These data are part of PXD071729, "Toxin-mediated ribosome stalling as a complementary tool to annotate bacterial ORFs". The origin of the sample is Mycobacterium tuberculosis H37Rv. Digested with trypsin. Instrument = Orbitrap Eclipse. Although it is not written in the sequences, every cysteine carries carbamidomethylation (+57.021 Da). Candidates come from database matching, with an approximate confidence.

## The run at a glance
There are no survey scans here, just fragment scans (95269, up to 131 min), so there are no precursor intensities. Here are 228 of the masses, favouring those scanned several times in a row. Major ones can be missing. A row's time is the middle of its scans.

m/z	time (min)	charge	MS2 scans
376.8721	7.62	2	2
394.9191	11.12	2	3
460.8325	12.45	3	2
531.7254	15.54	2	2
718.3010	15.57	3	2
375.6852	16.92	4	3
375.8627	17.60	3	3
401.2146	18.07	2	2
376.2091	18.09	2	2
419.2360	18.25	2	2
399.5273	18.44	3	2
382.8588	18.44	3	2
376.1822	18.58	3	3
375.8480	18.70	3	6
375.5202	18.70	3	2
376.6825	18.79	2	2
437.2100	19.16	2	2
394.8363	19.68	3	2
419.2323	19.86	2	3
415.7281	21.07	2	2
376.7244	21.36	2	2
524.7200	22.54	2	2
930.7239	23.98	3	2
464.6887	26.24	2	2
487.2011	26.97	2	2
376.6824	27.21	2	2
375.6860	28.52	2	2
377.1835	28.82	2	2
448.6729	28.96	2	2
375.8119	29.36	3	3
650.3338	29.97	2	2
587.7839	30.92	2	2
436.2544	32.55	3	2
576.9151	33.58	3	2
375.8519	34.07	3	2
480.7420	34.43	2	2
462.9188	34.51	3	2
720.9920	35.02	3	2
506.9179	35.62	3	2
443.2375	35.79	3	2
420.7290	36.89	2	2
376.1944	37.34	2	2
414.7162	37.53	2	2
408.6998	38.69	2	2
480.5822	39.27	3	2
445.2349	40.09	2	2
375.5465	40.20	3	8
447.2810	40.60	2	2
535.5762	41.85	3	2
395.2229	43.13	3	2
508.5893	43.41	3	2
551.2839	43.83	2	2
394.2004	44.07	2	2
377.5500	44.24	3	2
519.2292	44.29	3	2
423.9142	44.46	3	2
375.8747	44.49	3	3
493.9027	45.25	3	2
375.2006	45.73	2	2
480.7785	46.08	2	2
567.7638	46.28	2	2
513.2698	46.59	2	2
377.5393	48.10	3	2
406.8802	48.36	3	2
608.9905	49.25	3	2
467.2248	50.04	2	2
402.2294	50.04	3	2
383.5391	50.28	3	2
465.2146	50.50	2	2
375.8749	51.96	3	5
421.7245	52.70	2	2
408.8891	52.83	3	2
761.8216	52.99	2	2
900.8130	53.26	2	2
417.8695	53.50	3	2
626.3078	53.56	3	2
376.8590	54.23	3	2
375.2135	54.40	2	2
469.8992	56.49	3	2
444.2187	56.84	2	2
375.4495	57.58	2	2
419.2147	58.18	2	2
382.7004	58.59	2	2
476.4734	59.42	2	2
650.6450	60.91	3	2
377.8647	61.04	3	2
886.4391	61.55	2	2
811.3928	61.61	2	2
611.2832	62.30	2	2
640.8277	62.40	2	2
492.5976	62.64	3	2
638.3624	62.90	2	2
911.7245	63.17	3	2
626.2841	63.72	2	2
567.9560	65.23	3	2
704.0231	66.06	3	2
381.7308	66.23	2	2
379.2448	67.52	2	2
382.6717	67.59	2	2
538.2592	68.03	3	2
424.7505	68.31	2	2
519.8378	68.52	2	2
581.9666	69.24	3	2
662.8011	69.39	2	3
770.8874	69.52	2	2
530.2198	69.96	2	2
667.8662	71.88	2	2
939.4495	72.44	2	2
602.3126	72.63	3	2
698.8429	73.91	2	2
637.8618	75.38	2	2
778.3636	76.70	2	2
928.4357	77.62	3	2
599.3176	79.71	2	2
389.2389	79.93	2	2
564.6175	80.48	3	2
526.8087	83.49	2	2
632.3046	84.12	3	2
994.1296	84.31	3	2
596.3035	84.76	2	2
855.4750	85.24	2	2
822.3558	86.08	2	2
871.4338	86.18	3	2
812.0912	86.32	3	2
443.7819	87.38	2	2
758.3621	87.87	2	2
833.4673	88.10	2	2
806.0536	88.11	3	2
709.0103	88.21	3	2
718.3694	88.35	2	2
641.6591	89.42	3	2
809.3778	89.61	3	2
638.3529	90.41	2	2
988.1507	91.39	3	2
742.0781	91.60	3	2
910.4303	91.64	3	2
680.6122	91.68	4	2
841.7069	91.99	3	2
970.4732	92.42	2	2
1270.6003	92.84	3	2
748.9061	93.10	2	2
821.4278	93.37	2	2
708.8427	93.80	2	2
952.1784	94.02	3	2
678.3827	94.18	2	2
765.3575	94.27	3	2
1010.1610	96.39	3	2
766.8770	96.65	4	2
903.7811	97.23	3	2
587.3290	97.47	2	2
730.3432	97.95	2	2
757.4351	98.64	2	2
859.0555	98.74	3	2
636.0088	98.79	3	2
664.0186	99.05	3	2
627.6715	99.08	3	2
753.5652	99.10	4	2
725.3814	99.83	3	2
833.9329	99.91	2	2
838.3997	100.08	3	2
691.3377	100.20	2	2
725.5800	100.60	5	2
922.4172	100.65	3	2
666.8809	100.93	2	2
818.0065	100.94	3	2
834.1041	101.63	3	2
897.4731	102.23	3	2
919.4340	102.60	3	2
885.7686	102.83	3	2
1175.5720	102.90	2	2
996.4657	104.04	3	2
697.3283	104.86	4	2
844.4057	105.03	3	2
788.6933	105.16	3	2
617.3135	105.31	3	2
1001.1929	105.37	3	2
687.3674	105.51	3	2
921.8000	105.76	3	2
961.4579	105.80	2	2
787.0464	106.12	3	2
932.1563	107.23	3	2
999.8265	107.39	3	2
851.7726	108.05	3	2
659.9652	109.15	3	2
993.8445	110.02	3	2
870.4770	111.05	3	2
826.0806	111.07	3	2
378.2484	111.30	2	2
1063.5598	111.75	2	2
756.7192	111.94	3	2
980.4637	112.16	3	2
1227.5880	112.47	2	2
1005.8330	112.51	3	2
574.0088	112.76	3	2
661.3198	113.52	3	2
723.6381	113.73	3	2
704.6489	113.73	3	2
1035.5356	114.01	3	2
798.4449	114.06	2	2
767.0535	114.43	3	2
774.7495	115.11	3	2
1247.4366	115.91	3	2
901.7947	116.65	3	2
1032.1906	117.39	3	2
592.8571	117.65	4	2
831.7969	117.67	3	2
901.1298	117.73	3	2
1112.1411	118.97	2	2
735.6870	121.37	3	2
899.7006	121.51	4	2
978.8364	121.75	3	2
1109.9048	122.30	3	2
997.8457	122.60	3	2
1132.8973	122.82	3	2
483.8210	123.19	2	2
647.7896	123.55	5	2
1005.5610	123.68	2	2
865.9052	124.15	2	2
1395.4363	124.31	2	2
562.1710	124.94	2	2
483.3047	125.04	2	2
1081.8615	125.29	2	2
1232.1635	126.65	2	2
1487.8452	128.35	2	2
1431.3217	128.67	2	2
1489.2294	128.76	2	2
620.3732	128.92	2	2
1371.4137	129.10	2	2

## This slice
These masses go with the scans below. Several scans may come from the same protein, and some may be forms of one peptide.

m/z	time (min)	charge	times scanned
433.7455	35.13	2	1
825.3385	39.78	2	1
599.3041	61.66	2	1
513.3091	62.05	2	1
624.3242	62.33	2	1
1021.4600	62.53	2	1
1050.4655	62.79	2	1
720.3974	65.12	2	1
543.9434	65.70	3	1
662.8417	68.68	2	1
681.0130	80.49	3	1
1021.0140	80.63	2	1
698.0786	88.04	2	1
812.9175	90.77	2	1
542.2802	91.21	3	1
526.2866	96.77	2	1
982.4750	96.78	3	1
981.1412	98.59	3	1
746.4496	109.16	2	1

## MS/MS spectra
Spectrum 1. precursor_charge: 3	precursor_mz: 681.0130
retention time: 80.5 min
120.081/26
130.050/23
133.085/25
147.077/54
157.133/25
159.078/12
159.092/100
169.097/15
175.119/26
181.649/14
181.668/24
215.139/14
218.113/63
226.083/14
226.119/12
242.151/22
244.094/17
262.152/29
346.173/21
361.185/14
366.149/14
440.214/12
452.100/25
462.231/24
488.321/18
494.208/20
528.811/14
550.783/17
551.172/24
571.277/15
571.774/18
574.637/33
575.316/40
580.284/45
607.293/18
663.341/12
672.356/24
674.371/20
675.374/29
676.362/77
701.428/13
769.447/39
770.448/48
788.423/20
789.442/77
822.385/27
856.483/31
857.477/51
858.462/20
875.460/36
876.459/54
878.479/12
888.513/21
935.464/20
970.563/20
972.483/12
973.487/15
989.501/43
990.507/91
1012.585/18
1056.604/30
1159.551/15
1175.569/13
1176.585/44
Assignments: {"175.119": "y1", "361.185": "y3", "462.231": "y4", "528.811": "y10++", "575.316": "y5", "676.362": "y6", "789.442": "y7", "888.513": "y8", "1056.604": "y10"}
Peptide matches:
#1 GDNPPSASTASPAVLTLTGER [fairly high]
From: Probable S-adenosylmethionine-dependent methyltransferase Rv3030 (Rv3030, P9WJZ1)
Likely interfering peptide: ALWNSNGELISR, 2+, precursor 680.35. Ions: y2 262.152, y4 488.321, y7 788.423, y8 875.460, y9 989.501

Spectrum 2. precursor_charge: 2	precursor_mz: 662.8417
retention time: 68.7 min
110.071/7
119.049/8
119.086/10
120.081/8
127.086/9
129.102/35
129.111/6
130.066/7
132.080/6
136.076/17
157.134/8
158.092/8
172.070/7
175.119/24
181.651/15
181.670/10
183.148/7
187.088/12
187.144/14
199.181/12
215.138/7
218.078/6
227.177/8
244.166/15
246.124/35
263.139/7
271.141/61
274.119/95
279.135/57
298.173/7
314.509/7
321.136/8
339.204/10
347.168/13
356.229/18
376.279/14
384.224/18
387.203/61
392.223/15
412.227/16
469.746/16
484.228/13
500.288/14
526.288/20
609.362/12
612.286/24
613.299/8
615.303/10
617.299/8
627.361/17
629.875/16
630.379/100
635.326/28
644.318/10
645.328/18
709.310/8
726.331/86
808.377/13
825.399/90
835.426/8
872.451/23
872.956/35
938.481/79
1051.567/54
Assignments: {"110.071": "H immonium", "158.092": "y1-NH3", "172.070": "internal-NG", "175.119": "y1", "199.181": "internal-LL-CO", "227.177": "internal-LL", "246.124": "a2", "271.141": "internal-VNG", "274.119": "b2", "347.168": "y3", "384.224": "internal-LVNG", "387.203": "b3", "469.746": "y9++", "484.228": "y4", "500.288": "b4", "526.288": "y10++", "612.286": "y6", "726.331": "y7", "808.377": "y8-NH3", "825.399": "y8", "938.481": "y9", "1051.567": "y10"}
Peptide matches:
#1 SWLLVNGAHGDR [high]
From: Conserved protein (Rv3075c, I6YF40)

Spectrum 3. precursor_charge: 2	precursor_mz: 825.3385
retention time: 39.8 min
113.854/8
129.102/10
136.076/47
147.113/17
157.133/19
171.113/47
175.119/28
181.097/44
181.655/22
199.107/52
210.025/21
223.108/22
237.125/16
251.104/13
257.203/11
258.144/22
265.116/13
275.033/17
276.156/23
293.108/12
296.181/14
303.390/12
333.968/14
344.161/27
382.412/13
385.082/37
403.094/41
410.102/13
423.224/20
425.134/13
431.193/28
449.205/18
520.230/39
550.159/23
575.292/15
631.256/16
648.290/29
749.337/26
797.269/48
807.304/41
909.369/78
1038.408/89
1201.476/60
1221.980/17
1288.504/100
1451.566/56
Assignments: {"136.076": "Y immonium", "171.113": "a2", "175.119": "y1", "181.097": "b2-H2O", "199.107": "b2", "223.108": "internal-YS-CO", "251.104": "internal-YS", "344.161": "b3-H2O", "431.193": "b4-H2O", "449.205": "b4", "520.230": "y4", "631.256": "y5-NH3", "648.290": "y5", "749.337": "y6", "909.369": "y7", "1038.408": "y8", "1201.476": "y9", "1288.504": "y10", "1451.566": "y11"}
Peptide matches:
#1 PTYSYECTQCANR [high]
From: Conserved serine rich protein (Rv0991c, O05574)

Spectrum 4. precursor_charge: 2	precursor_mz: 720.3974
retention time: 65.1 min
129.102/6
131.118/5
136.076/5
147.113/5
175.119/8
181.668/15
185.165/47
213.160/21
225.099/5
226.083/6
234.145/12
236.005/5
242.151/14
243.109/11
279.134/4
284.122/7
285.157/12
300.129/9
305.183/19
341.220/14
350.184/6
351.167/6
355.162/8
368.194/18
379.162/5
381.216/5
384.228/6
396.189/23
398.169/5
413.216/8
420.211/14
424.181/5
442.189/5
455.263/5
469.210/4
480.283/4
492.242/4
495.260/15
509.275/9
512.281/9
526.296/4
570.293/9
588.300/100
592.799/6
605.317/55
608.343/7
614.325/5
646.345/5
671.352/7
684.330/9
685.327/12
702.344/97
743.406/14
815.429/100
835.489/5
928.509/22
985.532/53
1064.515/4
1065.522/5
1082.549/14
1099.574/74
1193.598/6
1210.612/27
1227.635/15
Assignments: {"129.102": "y1-H2O", "147.113": "y1", "185.165": "a2", "213.160": "b2", "234.145": "y2", "242.151": "internal-LQ", "243.109": "internal-QN", "284.122": "internal-PAD", "285.157": "internal-NGL", "300.129": "internal-QNG", "305.183": "y3", "341.220": "b3", "355.162": "internal-PADA", "398.169": "internal-NPAD", "413.216": "internal-LQNG", "420.211": "y4", "455.263": "b4", "495.260": "b5-NH3", "512.281": "b5", "570.293": "y6-H2O", "588.300": "y6", "605.317": "y12-H2O++", "608.343": "b6-NH3", "614.325": "y12++", "684.330": "y7-H2O", "702.344": "y7", "815.429": "y8", "928.509": "y9", "985.532": "y10", "1082.549": "y11-NH3", "1099.574": "y11", "1210.612": "y12-NH3", "1227.635": "y12"}
Peptide matches:
#1 VLQNGLINPADASK [high]
From: Trehalose monomycolate exporter MmpL3 (mmpL3, P9WJV5)

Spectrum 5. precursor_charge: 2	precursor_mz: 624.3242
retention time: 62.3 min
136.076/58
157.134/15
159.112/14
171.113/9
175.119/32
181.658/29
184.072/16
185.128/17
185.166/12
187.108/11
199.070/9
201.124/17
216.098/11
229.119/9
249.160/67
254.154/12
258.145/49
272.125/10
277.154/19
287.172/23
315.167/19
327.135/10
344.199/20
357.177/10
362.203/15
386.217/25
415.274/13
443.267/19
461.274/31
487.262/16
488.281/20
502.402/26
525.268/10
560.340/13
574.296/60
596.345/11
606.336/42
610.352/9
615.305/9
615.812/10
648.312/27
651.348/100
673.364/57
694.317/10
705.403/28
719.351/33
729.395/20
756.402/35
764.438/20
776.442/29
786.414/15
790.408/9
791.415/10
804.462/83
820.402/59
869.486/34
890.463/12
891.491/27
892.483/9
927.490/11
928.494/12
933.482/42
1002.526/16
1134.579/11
Assignments: {"175.119": "y1", "184.072": "b3-H2O", "258.145": "internal-SGL", "287.172": "a4", "315.167": "b4", "386.217": "y3", "487.262": "y4", "574.296": "y5", "615.812": "p-NH3++", "673.364": "y6", "756.402": "y7-CH4SO", "820.402": "y7", "869.486": "y8-CH4SO", "933.482": "y8"}
Peptide matches:
#1 GSGLLM[Oxidation]VSTPNR [high]
From: Probable S-adenosylmethionine-dependent methyltransferase Rv3030 (Rv3030, P9WJZ1)

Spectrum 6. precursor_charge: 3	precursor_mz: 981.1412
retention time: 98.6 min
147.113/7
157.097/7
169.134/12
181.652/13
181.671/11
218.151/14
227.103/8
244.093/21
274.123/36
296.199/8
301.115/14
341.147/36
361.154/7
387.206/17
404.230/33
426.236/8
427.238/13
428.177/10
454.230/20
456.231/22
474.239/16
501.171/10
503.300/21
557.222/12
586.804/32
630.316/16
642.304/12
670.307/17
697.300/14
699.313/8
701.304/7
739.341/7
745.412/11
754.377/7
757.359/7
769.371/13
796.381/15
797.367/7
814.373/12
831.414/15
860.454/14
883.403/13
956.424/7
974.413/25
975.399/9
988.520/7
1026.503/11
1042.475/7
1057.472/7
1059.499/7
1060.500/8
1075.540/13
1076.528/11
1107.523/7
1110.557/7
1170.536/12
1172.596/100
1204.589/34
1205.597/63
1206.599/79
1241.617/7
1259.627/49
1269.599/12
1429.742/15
Assignments: {"147.113": "y1", "218.151": "y2", "244.093": "internal-DQ", "274.123": "b2", "296.199": "internal-PVV", "301.115": "internal-NEG", "341.147": "internal-PDQ", "361.154": "internal-CLS", "387.206": "b3", "404.230": "y3", "428.177": "internal-SPDQ", "456.231": "b4-H2O", "474.239": "b4", "503.300": "y4", "557.222": "internal-PSQDE", "586.804": "y10++", "630.316": "y11++", "670.307": "internal-PSQDEI", "697.300": "internal-PDQCPV", "814.373": "b7", "860.454": "y7", "974.413": "b8", "988.520": "y8", "1075.540": "y9", "1170.536": "b10", "1172.596": "y10", "1241.617": "y11-H2O", "1259.627": "y11", "1269.599": "b11", "1429.742": "y13"}
Peptide matches:
#1 ICLSPDQCPVVNEGLSPSQDEIVWAK [high]
From: Conserved protein (Rv3075c, I6YF40)

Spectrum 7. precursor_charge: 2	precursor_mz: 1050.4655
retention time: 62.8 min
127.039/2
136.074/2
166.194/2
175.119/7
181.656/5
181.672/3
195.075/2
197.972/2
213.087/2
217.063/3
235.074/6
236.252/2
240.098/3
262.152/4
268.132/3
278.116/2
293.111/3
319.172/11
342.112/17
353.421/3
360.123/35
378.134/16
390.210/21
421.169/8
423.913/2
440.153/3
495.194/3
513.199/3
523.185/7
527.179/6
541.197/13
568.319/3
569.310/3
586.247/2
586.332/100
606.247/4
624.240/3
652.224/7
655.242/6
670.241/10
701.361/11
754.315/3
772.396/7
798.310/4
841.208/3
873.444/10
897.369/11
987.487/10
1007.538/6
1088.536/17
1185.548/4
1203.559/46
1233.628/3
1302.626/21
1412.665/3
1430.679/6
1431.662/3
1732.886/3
Assignments: {"136.074": "Y immonium", "175.119": "y1", "213.087": "b2-H2O", "217.063": "internal-SM[Oxidation]-H2O", "235.074": "internal-SM[Oxidation]", "262.152": "y2", "293.111": "internal-YE", "319.172": "y3", "360.123": "b3-H2O", "378.134": "b3", "390.210": "y4", "421.169": "internal-YEQ", "513.199": "a4", "523.185": "b4-H2O", "527.179": "internal-SM[Oxidation]YE", "541.197": "b4", "568.319": "y6-H2O", "569.310": "y6-NH3", "586.332": "y6", "652.224": "b5-H2O", "670.241": "b5", "701.361": "y7", "772.396": "y8", "873.444": "y9", "897.369": "b7", "987.487": "y10", "1088.536": "y11", "1185.548": "y12-H2O", "1203.559": "y12", "1302.626": "y13", "1412.665": "y14-H2O", "1430.679": "y14"}
Peptide matches:
#1 [Acetyl]-TSM[Oxidation]YEQVDTNTADPVAGSR [high]
From: Conserved protein (Rv3075c, I6YF40)

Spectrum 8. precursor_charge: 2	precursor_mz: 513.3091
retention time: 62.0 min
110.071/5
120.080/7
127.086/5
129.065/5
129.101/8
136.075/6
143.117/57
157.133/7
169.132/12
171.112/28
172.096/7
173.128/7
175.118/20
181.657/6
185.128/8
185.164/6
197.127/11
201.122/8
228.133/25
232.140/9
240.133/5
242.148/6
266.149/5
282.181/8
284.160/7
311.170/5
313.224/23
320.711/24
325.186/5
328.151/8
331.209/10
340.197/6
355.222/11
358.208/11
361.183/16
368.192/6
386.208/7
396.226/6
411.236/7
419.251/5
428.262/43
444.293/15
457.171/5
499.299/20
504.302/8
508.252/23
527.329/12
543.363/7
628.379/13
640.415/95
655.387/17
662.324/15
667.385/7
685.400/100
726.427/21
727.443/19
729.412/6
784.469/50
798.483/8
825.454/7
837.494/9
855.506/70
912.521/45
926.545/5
Assignments: {"129.065": "internal-AG", "143.117": "a2", "157.133": "internal-LA-CO", "169.132": "internal-PV-CO", "171.112": "b2", "175.118": "y1", "185.128": "internal-LA", "197.127": "internal-PV", "232.140": "y2", "242.148": "b3", "266.149": "internal-SPV-H2O", "284.160": "internal-SPV", "320.711": "y6++", "331.209": "y3", "355.222": "y7-H2O++", "358.208": "a5", "368.192": "b5-H2O", "386.208": "b5", "419.251": "y9-H2O++", "428.262": "y9++", "444.293": "y4", "504.302": "p-H2O++", "543.363": "y5", "640.415": "y6", "727.443": "y7", "784.469": "y8", "837.494": "y9-H2O", "855.506": "y9"}
Peptide matches:
#1 GLAGSPVIVGR [high]
From: Probable phosphomannomutase PmmB (Phosphomannose mutase) (pmmB, O53360)

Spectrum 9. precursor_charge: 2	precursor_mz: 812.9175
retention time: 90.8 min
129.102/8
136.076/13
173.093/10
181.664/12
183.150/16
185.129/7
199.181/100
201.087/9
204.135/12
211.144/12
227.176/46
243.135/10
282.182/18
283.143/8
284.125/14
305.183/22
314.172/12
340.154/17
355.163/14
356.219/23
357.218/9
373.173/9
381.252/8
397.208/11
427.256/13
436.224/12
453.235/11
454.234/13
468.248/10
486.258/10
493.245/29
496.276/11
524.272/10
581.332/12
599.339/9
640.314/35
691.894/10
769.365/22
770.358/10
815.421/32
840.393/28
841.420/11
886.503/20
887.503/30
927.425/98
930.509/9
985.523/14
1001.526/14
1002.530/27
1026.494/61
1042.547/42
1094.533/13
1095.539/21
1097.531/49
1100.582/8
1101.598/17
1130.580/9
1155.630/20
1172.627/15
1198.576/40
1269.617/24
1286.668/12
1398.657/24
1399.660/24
Assignments: {"129.102": "y1-H2O", "173.093": "internal-AT", "199.181": "a2", "201.087": "internal-EA", "204.135": "y2", "227.176": "b2", "243.135": "internal-IE", "305.183": "y3", "314.172": "internal-IEA", "356.219": "b3", "373.173": "internal-EATA", "427.256": "b4", "436.224": "y4", "493.245": "y5", "581.332": "b6-H2O", "599.339": "b6", "640.314": "y6", "840.393": "y8", "927.425": "y9", "985.523": "b10", "1026.494": "y10", "1097.531": "y11", "1198.576": "y12", "1269.617": "y13", "1398.657": "y14", "1399.660": "y14 M+1"}
Peptide matches:
#1 LIEATAVSAEFGMTGK [high]
From: Conserved protein (Rv3075c, I6YF40)

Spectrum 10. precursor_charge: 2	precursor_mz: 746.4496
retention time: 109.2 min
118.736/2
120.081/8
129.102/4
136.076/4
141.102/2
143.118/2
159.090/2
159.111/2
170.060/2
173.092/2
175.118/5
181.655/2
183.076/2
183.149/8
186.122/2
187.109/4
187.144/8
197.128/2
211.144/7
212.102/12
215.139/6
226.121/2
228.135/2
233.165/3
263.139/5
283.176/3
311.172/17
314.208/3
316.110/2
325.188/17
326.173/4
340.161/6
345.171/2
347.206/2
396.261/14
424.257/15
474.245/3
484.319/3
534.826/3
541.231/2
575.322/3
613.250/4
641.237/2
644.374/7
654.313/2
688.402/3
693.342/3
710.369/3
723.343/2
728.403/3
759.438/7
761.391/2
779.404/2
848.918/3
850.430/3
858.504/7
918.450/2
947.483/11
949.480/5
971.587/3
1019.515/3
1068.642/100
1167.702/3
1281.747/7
Assignments: {"173.092": "internal-TA", "175.118": "y1", "183.149": "a2", "197.128": "internal-VP", "211.144": "b2", "212.102": "internal-PN", "311.172": "internal-PNV", "325.188": "b3", "347.206": "y3", "396.261": "a4", "424.257": "b4", "534.826": "y10++", "575.322": "y5", "688.402": "y6", "759.438": "y7", "858.504": "y8", "971.587": "y9", "1068.642": "y10", "1167.702": "y11", "1281.747": "y12"}
Peptide matches:
#1 LPNVPIVALVETAR [high]
From: Conserved protein (Rv3075c, I6YF40)

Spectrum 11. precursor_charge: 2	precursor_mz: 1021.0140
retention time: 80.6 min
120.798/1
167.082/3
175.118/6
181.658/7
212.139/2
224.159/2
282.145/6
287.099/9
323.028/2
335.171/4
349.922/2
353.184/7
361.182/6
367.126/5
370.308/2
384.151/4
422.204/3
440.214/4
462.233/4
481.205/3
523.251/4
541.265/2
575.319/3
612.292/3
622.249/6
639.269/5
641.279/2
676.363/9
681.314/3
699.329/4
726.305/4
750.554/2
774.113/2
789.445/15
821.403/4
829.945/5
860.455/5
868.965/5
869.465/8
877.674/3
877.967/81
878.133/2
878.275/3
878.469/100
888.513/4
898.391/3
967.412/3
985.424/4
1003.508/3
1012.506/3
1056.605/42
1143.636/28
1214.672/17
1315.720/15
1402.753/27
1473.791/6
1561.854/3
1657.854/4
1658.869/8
Same neutral mass as scan 1, at another charge and at about the same time. Recurring here: scan 1's y1, y3, y4, y5, y6, y7, y8 and y10.
Assignments: {"175.118": "y1", "282.145": "internal-PPS", "287.099": "b3", "353.184": "internal-PPSA", "361.182": "y3", "367.126": "b4-NH3", "384.151": "b4", "440.214": "internal-PPSAS", "462.233": "y4", "481.205": "b5", "541.265": "internal-PPSAST", "575.319": "y5", "622.249": "b7-NH3", "639.269": "b7", "676.363": "y6", "726.305": "b8", "789.445": "y7", "868.965": "y18-H2O++", "869.465": "y18-H2O++ M+1", "877.967": "y18++", "878.469": "y18++ M+1", "888.513": "y8", "898.391": "b10", "967.412": "b11-H2O", "985.424": "b11", "1012.506": "p-NH3++", "1056.605": "y10", "1143.636": "y11", "1214.672": "y12", "1315.720": "y13", "1402.753": "y14", "1473.791": "y15"}
Peptide matches:
#1 GDNPPSASTASPAVLTLTGER [high]
From: Probable S-adenosylmethionine-dependent methyltransferase Rv3030 (Rv3030, P9WJZ1)

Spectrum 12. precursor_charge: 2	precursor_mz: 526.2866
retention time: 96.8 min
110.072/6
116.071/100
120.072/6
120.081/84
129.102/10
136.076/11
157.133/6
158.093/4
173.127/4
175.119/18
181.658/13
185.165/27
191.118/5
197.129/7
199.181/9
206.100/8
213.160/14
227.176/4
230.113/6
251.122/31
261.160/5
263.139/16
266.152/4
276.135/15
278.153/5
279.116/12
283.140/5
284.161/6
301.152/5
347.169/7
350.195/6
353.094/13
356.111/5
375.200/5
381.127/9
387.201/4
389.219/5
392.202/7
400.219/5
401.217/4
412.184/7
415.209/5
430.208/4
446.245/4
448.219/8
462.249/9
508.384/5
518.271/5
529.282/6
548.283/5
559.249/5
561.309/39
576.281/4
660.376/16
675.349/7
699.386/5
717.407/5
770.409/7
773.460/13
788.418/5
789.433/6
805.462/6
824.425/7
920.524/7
Assignments: {"120.081": "F immonium", "129.102": "y1-H2O", "251.122": "a2", "266.152": "internal-VPS-H2O", "278.153": "y2", "279.116": "b2", "284.161": "internal-VPS", "392.202": "b3", "446.245": "y4-H2O", "561.309": "y5", "660.376": "y6", "675.349": "b6", "773.460": "y7", "920.524": "y8"}
Peptide matches:
#1 MFLVPSVMK [high]
From: Trehalose monomycolate exporter MmpL3 (mmpL3, P9WJV5)

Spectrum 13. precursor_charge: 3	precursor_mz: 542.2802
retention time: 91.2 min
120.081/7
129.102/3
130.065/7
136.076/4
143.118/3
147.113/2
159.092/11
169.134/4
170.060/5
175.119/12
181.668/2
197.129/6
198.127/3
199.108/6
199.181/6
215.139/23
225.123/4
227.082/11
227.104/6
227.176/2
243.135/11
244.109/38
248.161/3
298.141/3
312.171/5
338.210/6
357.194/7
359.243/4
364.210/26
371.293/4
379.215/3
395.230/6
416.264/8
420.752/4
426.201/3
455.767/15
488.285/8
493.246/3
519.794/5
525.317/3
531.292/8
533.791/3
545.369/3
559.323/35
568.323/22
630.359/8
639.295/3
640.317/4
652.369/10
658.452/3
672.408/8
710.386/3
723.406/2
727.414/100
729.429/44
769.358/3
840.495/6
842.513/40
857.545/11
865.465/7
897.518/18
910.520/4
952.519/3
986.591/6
Same neutral mass as scan 9, in a different charge state and at about the same time. The peaks in common include that scan's b2, y5 and y6.
Assignments: {"120.081": "F immonium", "129.102": "y1-H2O", "147.113": "y1", "199.181": "a2", "227.176": "b2", "338.210": "b3-H2O", "493.246": "y5", "640.317": "y6", "769.358": "y7"}
Peptide matches:
#1 LIEATAVSAEFGMTGK [fairly high]
From: Conserved protein (Rv3075c, I6YF40)
Likely interfering peptide: EILGIAEAIR, 2+, precursor 542.82. Ions: y1 175.119, b2 243.135, y3 359.243, y4 488.285, y5 559.323, y6 672.408, y7 729.429, y8 842.513

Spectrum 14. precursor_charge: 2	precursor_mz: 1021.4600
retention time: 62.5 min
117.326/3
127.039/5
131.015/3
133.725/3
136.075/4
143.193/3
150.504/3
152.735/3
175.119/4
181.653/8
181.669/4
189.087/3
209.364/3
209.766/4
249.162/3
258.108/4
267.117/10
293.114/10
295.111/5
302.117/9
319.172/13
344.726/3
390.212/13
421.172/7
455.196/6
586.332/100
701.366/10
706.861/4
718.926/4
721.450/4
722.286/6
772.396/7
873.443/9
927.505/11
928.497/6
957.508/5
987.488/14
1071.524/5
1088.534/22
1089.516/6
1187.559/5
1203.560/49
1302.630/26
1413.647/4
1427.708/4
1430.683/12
Compared with scan 7, the neutral mass is about 58.01 Da lighter. Recurring here: that scan's y6, y8, y9, y10, y11, y12, y13 and y14.
Assignments: {"136.075": "Y immonium", "175.119": "y1", "189.087": "b2", "258.108": "internal-EQ", "267.117": "internal-MY-CO", "293.114": "internal-YE", "295.111": "internal-MY", "302.117": "b3-H2O", "319.172": "y3", "390.212": "y4", "421.172": "internal-YEQ", "586.332": "y6", "722.286": "b6-H2O", "772.396": "y8", "873.443": "y9", "987.488": "y10", "1088.534": "y11", "1203.560": "y12", "1302.630": "y13", "1430.683": "y14"}
Peptide matches:
#1 TSMYEQVDTNTADPVAGSR [high]
From: Conserved protein (Rv3075c, I6YF40)

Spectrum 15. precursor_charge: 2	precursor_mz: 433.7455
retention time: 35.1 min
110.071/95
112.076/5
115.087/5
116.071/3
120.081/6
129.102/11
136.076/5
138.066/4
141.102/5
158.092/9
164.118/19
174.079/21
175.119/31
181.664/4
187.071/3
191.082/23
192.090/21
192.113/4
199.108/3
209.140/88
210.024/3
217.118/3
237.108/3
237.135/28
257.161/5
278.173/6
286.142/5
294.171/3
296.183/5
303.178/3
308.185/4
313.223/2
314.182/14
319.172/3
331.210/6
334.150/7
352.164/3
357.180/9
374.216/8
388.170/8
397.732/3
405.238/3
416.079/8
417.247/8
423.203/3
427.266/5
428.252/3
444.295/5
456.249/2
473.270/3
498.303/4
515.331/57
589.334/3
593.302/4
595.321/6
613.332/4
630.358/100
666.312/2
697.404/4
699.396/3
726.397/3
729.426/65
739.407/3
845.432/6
Assignments: {"110.071": "H immonium", "158.092": "y1-NH3", "175.119": "y1", "187.071": "internal-DA", "209.140": "a2", "237.135": "b2", "257.161": "y2-NH3", "286.142": "internal-VDA", "314.182": "y3-NH3", "331.210": "y3", "334.150": "b3-H2O", "352.164": "b3", "357.180": "internal-DALG", "423.203": "b4", "427.266": "y4-NH3", "444.295": "y4", "498.303": "y5-NH3", "515.331": "y5", "593.302": "b6", "613.332": "y6-NH3", "630.358": "y6", "729.426": "y7"}
Peptide matches:
#1 HVDALGVR [high]
From: Trehalose monomycolate exporter MmpL3 (mmpL3, P9WJV5)

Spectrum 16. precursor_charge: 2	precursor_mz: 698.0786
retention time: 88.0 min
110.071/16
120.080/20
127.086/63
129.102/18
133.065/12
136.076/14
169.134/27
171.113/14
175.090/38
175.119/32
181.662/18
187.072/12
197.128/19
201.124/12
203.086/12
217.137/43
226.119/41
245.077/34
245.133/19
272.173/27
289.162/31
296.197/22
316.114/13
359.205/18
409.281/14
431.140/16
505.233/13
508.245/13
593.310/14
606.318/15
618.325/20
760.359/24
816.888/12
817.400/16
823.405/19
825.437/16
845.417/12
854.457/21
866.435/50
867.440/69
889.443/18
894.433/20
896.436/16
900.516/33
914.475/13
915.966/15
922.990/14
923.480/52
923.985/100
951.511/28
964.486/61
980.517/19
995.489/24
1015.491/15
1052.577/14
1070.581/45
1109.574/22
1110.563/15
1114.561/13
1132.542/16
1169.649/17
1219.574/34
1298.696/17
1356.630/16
Assignments: none made
Peptide matches: none found
A peptide near this m/z would explain some peaks: AMEDADEVPVVIYHSHTATEAYPSR, 4+, precursor 697.83. Ions: y1 175.119, b2 203.086, y3 359.205, y8 894.433, y10 1132.542, y11 1219.574, y12 1356.630

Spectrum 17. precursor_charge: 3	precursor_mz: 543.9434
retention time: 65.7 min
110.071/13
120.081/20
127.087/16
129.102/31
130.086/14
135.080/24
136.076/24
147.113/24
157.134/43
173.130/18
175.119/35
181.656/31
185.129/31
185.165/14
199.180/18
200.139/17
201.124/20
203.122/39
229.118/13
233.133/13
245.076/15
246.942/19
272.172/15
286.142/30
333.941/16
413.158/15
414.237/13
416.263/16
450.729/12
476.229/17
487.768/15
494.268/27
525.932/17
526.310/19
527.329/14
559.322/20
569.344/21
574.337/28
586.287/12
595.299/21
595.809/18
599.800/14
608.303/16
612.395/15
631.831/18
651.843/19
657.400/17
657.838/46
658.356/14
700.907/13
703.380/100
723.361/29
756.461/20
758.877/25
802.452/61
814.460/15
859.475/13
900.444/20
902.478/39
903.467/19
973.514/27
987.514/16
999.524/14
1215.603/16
Assignments: {"110.071": "H immonium", "129.102": "y1-H2O", "130.086": "y1-NH3", "147.113": "y1", "157.134": "a2", "185.129": "b2", "201.124": "y2-NH3", "450.729": "y8++", "599.800": "y11-NH3++", "608.303": "y11++", "657.838": "y12++", "723.361": "y13++", "758.877": "y14++", "900.444": "y8", "999.524": "y9", "1215.603": "y11"}
Peptide matches:
#1 LAMVESVDHVTETAK [high]
From: Conserved protein (Rv3075c, I6YF40)

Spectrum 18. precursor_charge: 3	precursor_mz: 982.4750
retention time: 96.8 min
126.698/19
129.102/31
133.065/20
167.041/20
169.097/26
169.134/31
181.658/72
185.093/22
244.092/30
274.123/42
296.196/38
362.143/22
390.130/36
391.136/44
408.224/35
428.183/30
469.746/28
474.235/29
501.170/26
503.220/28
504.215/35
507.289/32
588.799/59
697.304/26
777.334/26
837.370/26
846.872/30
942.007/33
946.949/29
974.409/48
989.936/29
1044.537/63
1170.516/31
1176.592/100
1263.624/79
Assignments: {"129.102": "y1-H2O", "274.123": "b2", "296.196": "internal-PVV", "408.224": "y3", "474.235": "b4", "507.289": "y4", "588.799": "y10++", "974.409": "b8", "1170.516": "b10", "1176.592": "y10", "1263.624": "y11"}
Peptide matches:
#1 ICLSPDQCPVVNEGLSPSQDEIVW[Trp->Kynurenin]AK [very low]
From: Conserved protein (Rv3075c, I6YF40), if the peptide is right

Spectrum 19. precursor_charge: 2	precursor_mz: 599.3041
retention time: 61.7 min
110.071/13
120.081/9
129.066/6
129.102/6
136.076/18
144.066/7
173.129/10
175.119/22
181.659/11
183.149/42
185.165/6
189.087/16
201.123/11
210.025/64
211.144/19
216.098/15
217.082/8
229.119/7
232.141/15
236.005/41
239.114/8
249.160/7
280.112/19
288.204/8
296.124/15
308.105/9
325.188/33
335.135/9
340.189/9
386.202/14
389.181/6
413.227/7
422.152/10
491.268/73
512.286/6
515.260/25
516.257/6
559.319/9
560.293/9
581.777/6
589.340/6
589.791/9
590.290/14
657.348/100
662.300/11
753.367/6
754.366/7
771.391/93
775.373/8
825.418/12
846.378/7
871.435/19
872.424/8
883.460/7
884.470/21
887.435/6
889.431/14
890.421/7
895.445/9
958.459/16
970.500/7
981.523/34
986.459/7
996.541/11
Assignments: {"110.071": "H immonium", "120.081": "F immonium", "175.119": "y1", "183.149": "internal-PI-CO", "189.087": "a2", "211.144": "internal-PI", "217.082": "b2", "239.114": "internal-HT", "296.124": "b3-H2O", "325.188": "internal-PIN", "386.202": "y6++", "413.227": "y3", "491.268": "y8++", "560.293": "y4", "590.290": "p-H2O++", "657.348": "y5", "754.366": "y6-NH3", "771.391": "y6", "884.470": "y7", "981.523": "y8"}
Peptide matches:
#1 DTPINPFHTR [high]
From: Probable S-adenosylmethionine-dependent methyltransferase Rv3030 (Rv3030, P9WJZ1)

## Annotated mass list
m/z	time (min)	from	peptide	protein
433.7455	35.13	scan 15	HVDALGVR	mmpL3
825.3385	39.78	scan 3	PTYSYECTQCANR	Conserved serine rich protein (O05574)
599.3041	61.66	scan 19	DTPINPFHTR	Rv3030
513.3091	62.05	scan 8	GLAGSPVIVGR	pmmB
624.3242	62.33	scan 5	GSGLLM[Oxidation]VSTPNR	Rv3030
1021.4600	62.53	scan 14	TSMYEQVDTNTADPVAGSR	Conserved protein (I6YF40)
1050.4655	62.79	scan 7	[Acetyl]-TSM[Oxidation]YEQVDTNTADPVAGSR	Conserved protein (I6YF40)
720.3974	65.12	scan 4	VLQNGLINPADASK	mmpL3
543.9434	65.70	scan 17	LAMVESVDHVTETAK	Conserved protein (I6YF40)
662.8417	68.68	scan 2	SWLLVNGAHGDR	Conserved protein (I6YF40)
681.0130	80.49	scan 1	GDNPPSASTASPAVLTLTGER	Rv3030
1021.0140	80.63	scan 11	GDNPPSASTASPAVLTLTGER	Rv3030
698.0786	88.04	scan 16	no label	-
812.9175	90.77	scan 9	LIEATAVSAEFGMTGK	Conserved protein (I6YF40)
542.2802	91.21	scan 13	LIEATAVSAEFGMTGK	Conserved protein (I6YF40)
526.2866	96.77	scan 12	MFLVPSVMK	mmpL3
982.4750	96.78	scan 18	ICLSPDQCPVVNEGLSPSQDEIVW[Trp->Kynurenin]AK (only a guess)	Conserved protein (I6YF40), if the peptide is right
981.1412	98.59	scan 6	ICLSPDQCPVVNEGLSPSQDEIVWAK	Conserved protein (I6YF40)
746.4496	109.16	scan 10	LPNVPIVALVETAR	Conserved protein (I6YF40)

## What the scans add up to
- Scans 1, 5, 11 and 19: 3 peptides of Probable S-adenosylmethionine-dependent methyltransferase Rv3030 (Rv3030, P9WJZ1). These scans cover residues 14-34, 151-162 and 170-179 of its 274 residues.
- Scans 2, 6, 7, 9, 10, 13, 14 and 17: 6 peptides of Conserved protein (Rv3075c, I6YF40). These scans cover residues 2-20, 28-39, 110-124, 126-139 and 208-249 of its 307 residues. Scan 18 may belong here too.
- Scans 4, 12 and 15: 3 peptides of Trehalose monomycolate exporter MmpL3 (mmpL3, P9WJV5). These scans cover residues 339-346, 510-523 and 716-724 of its 944 residues.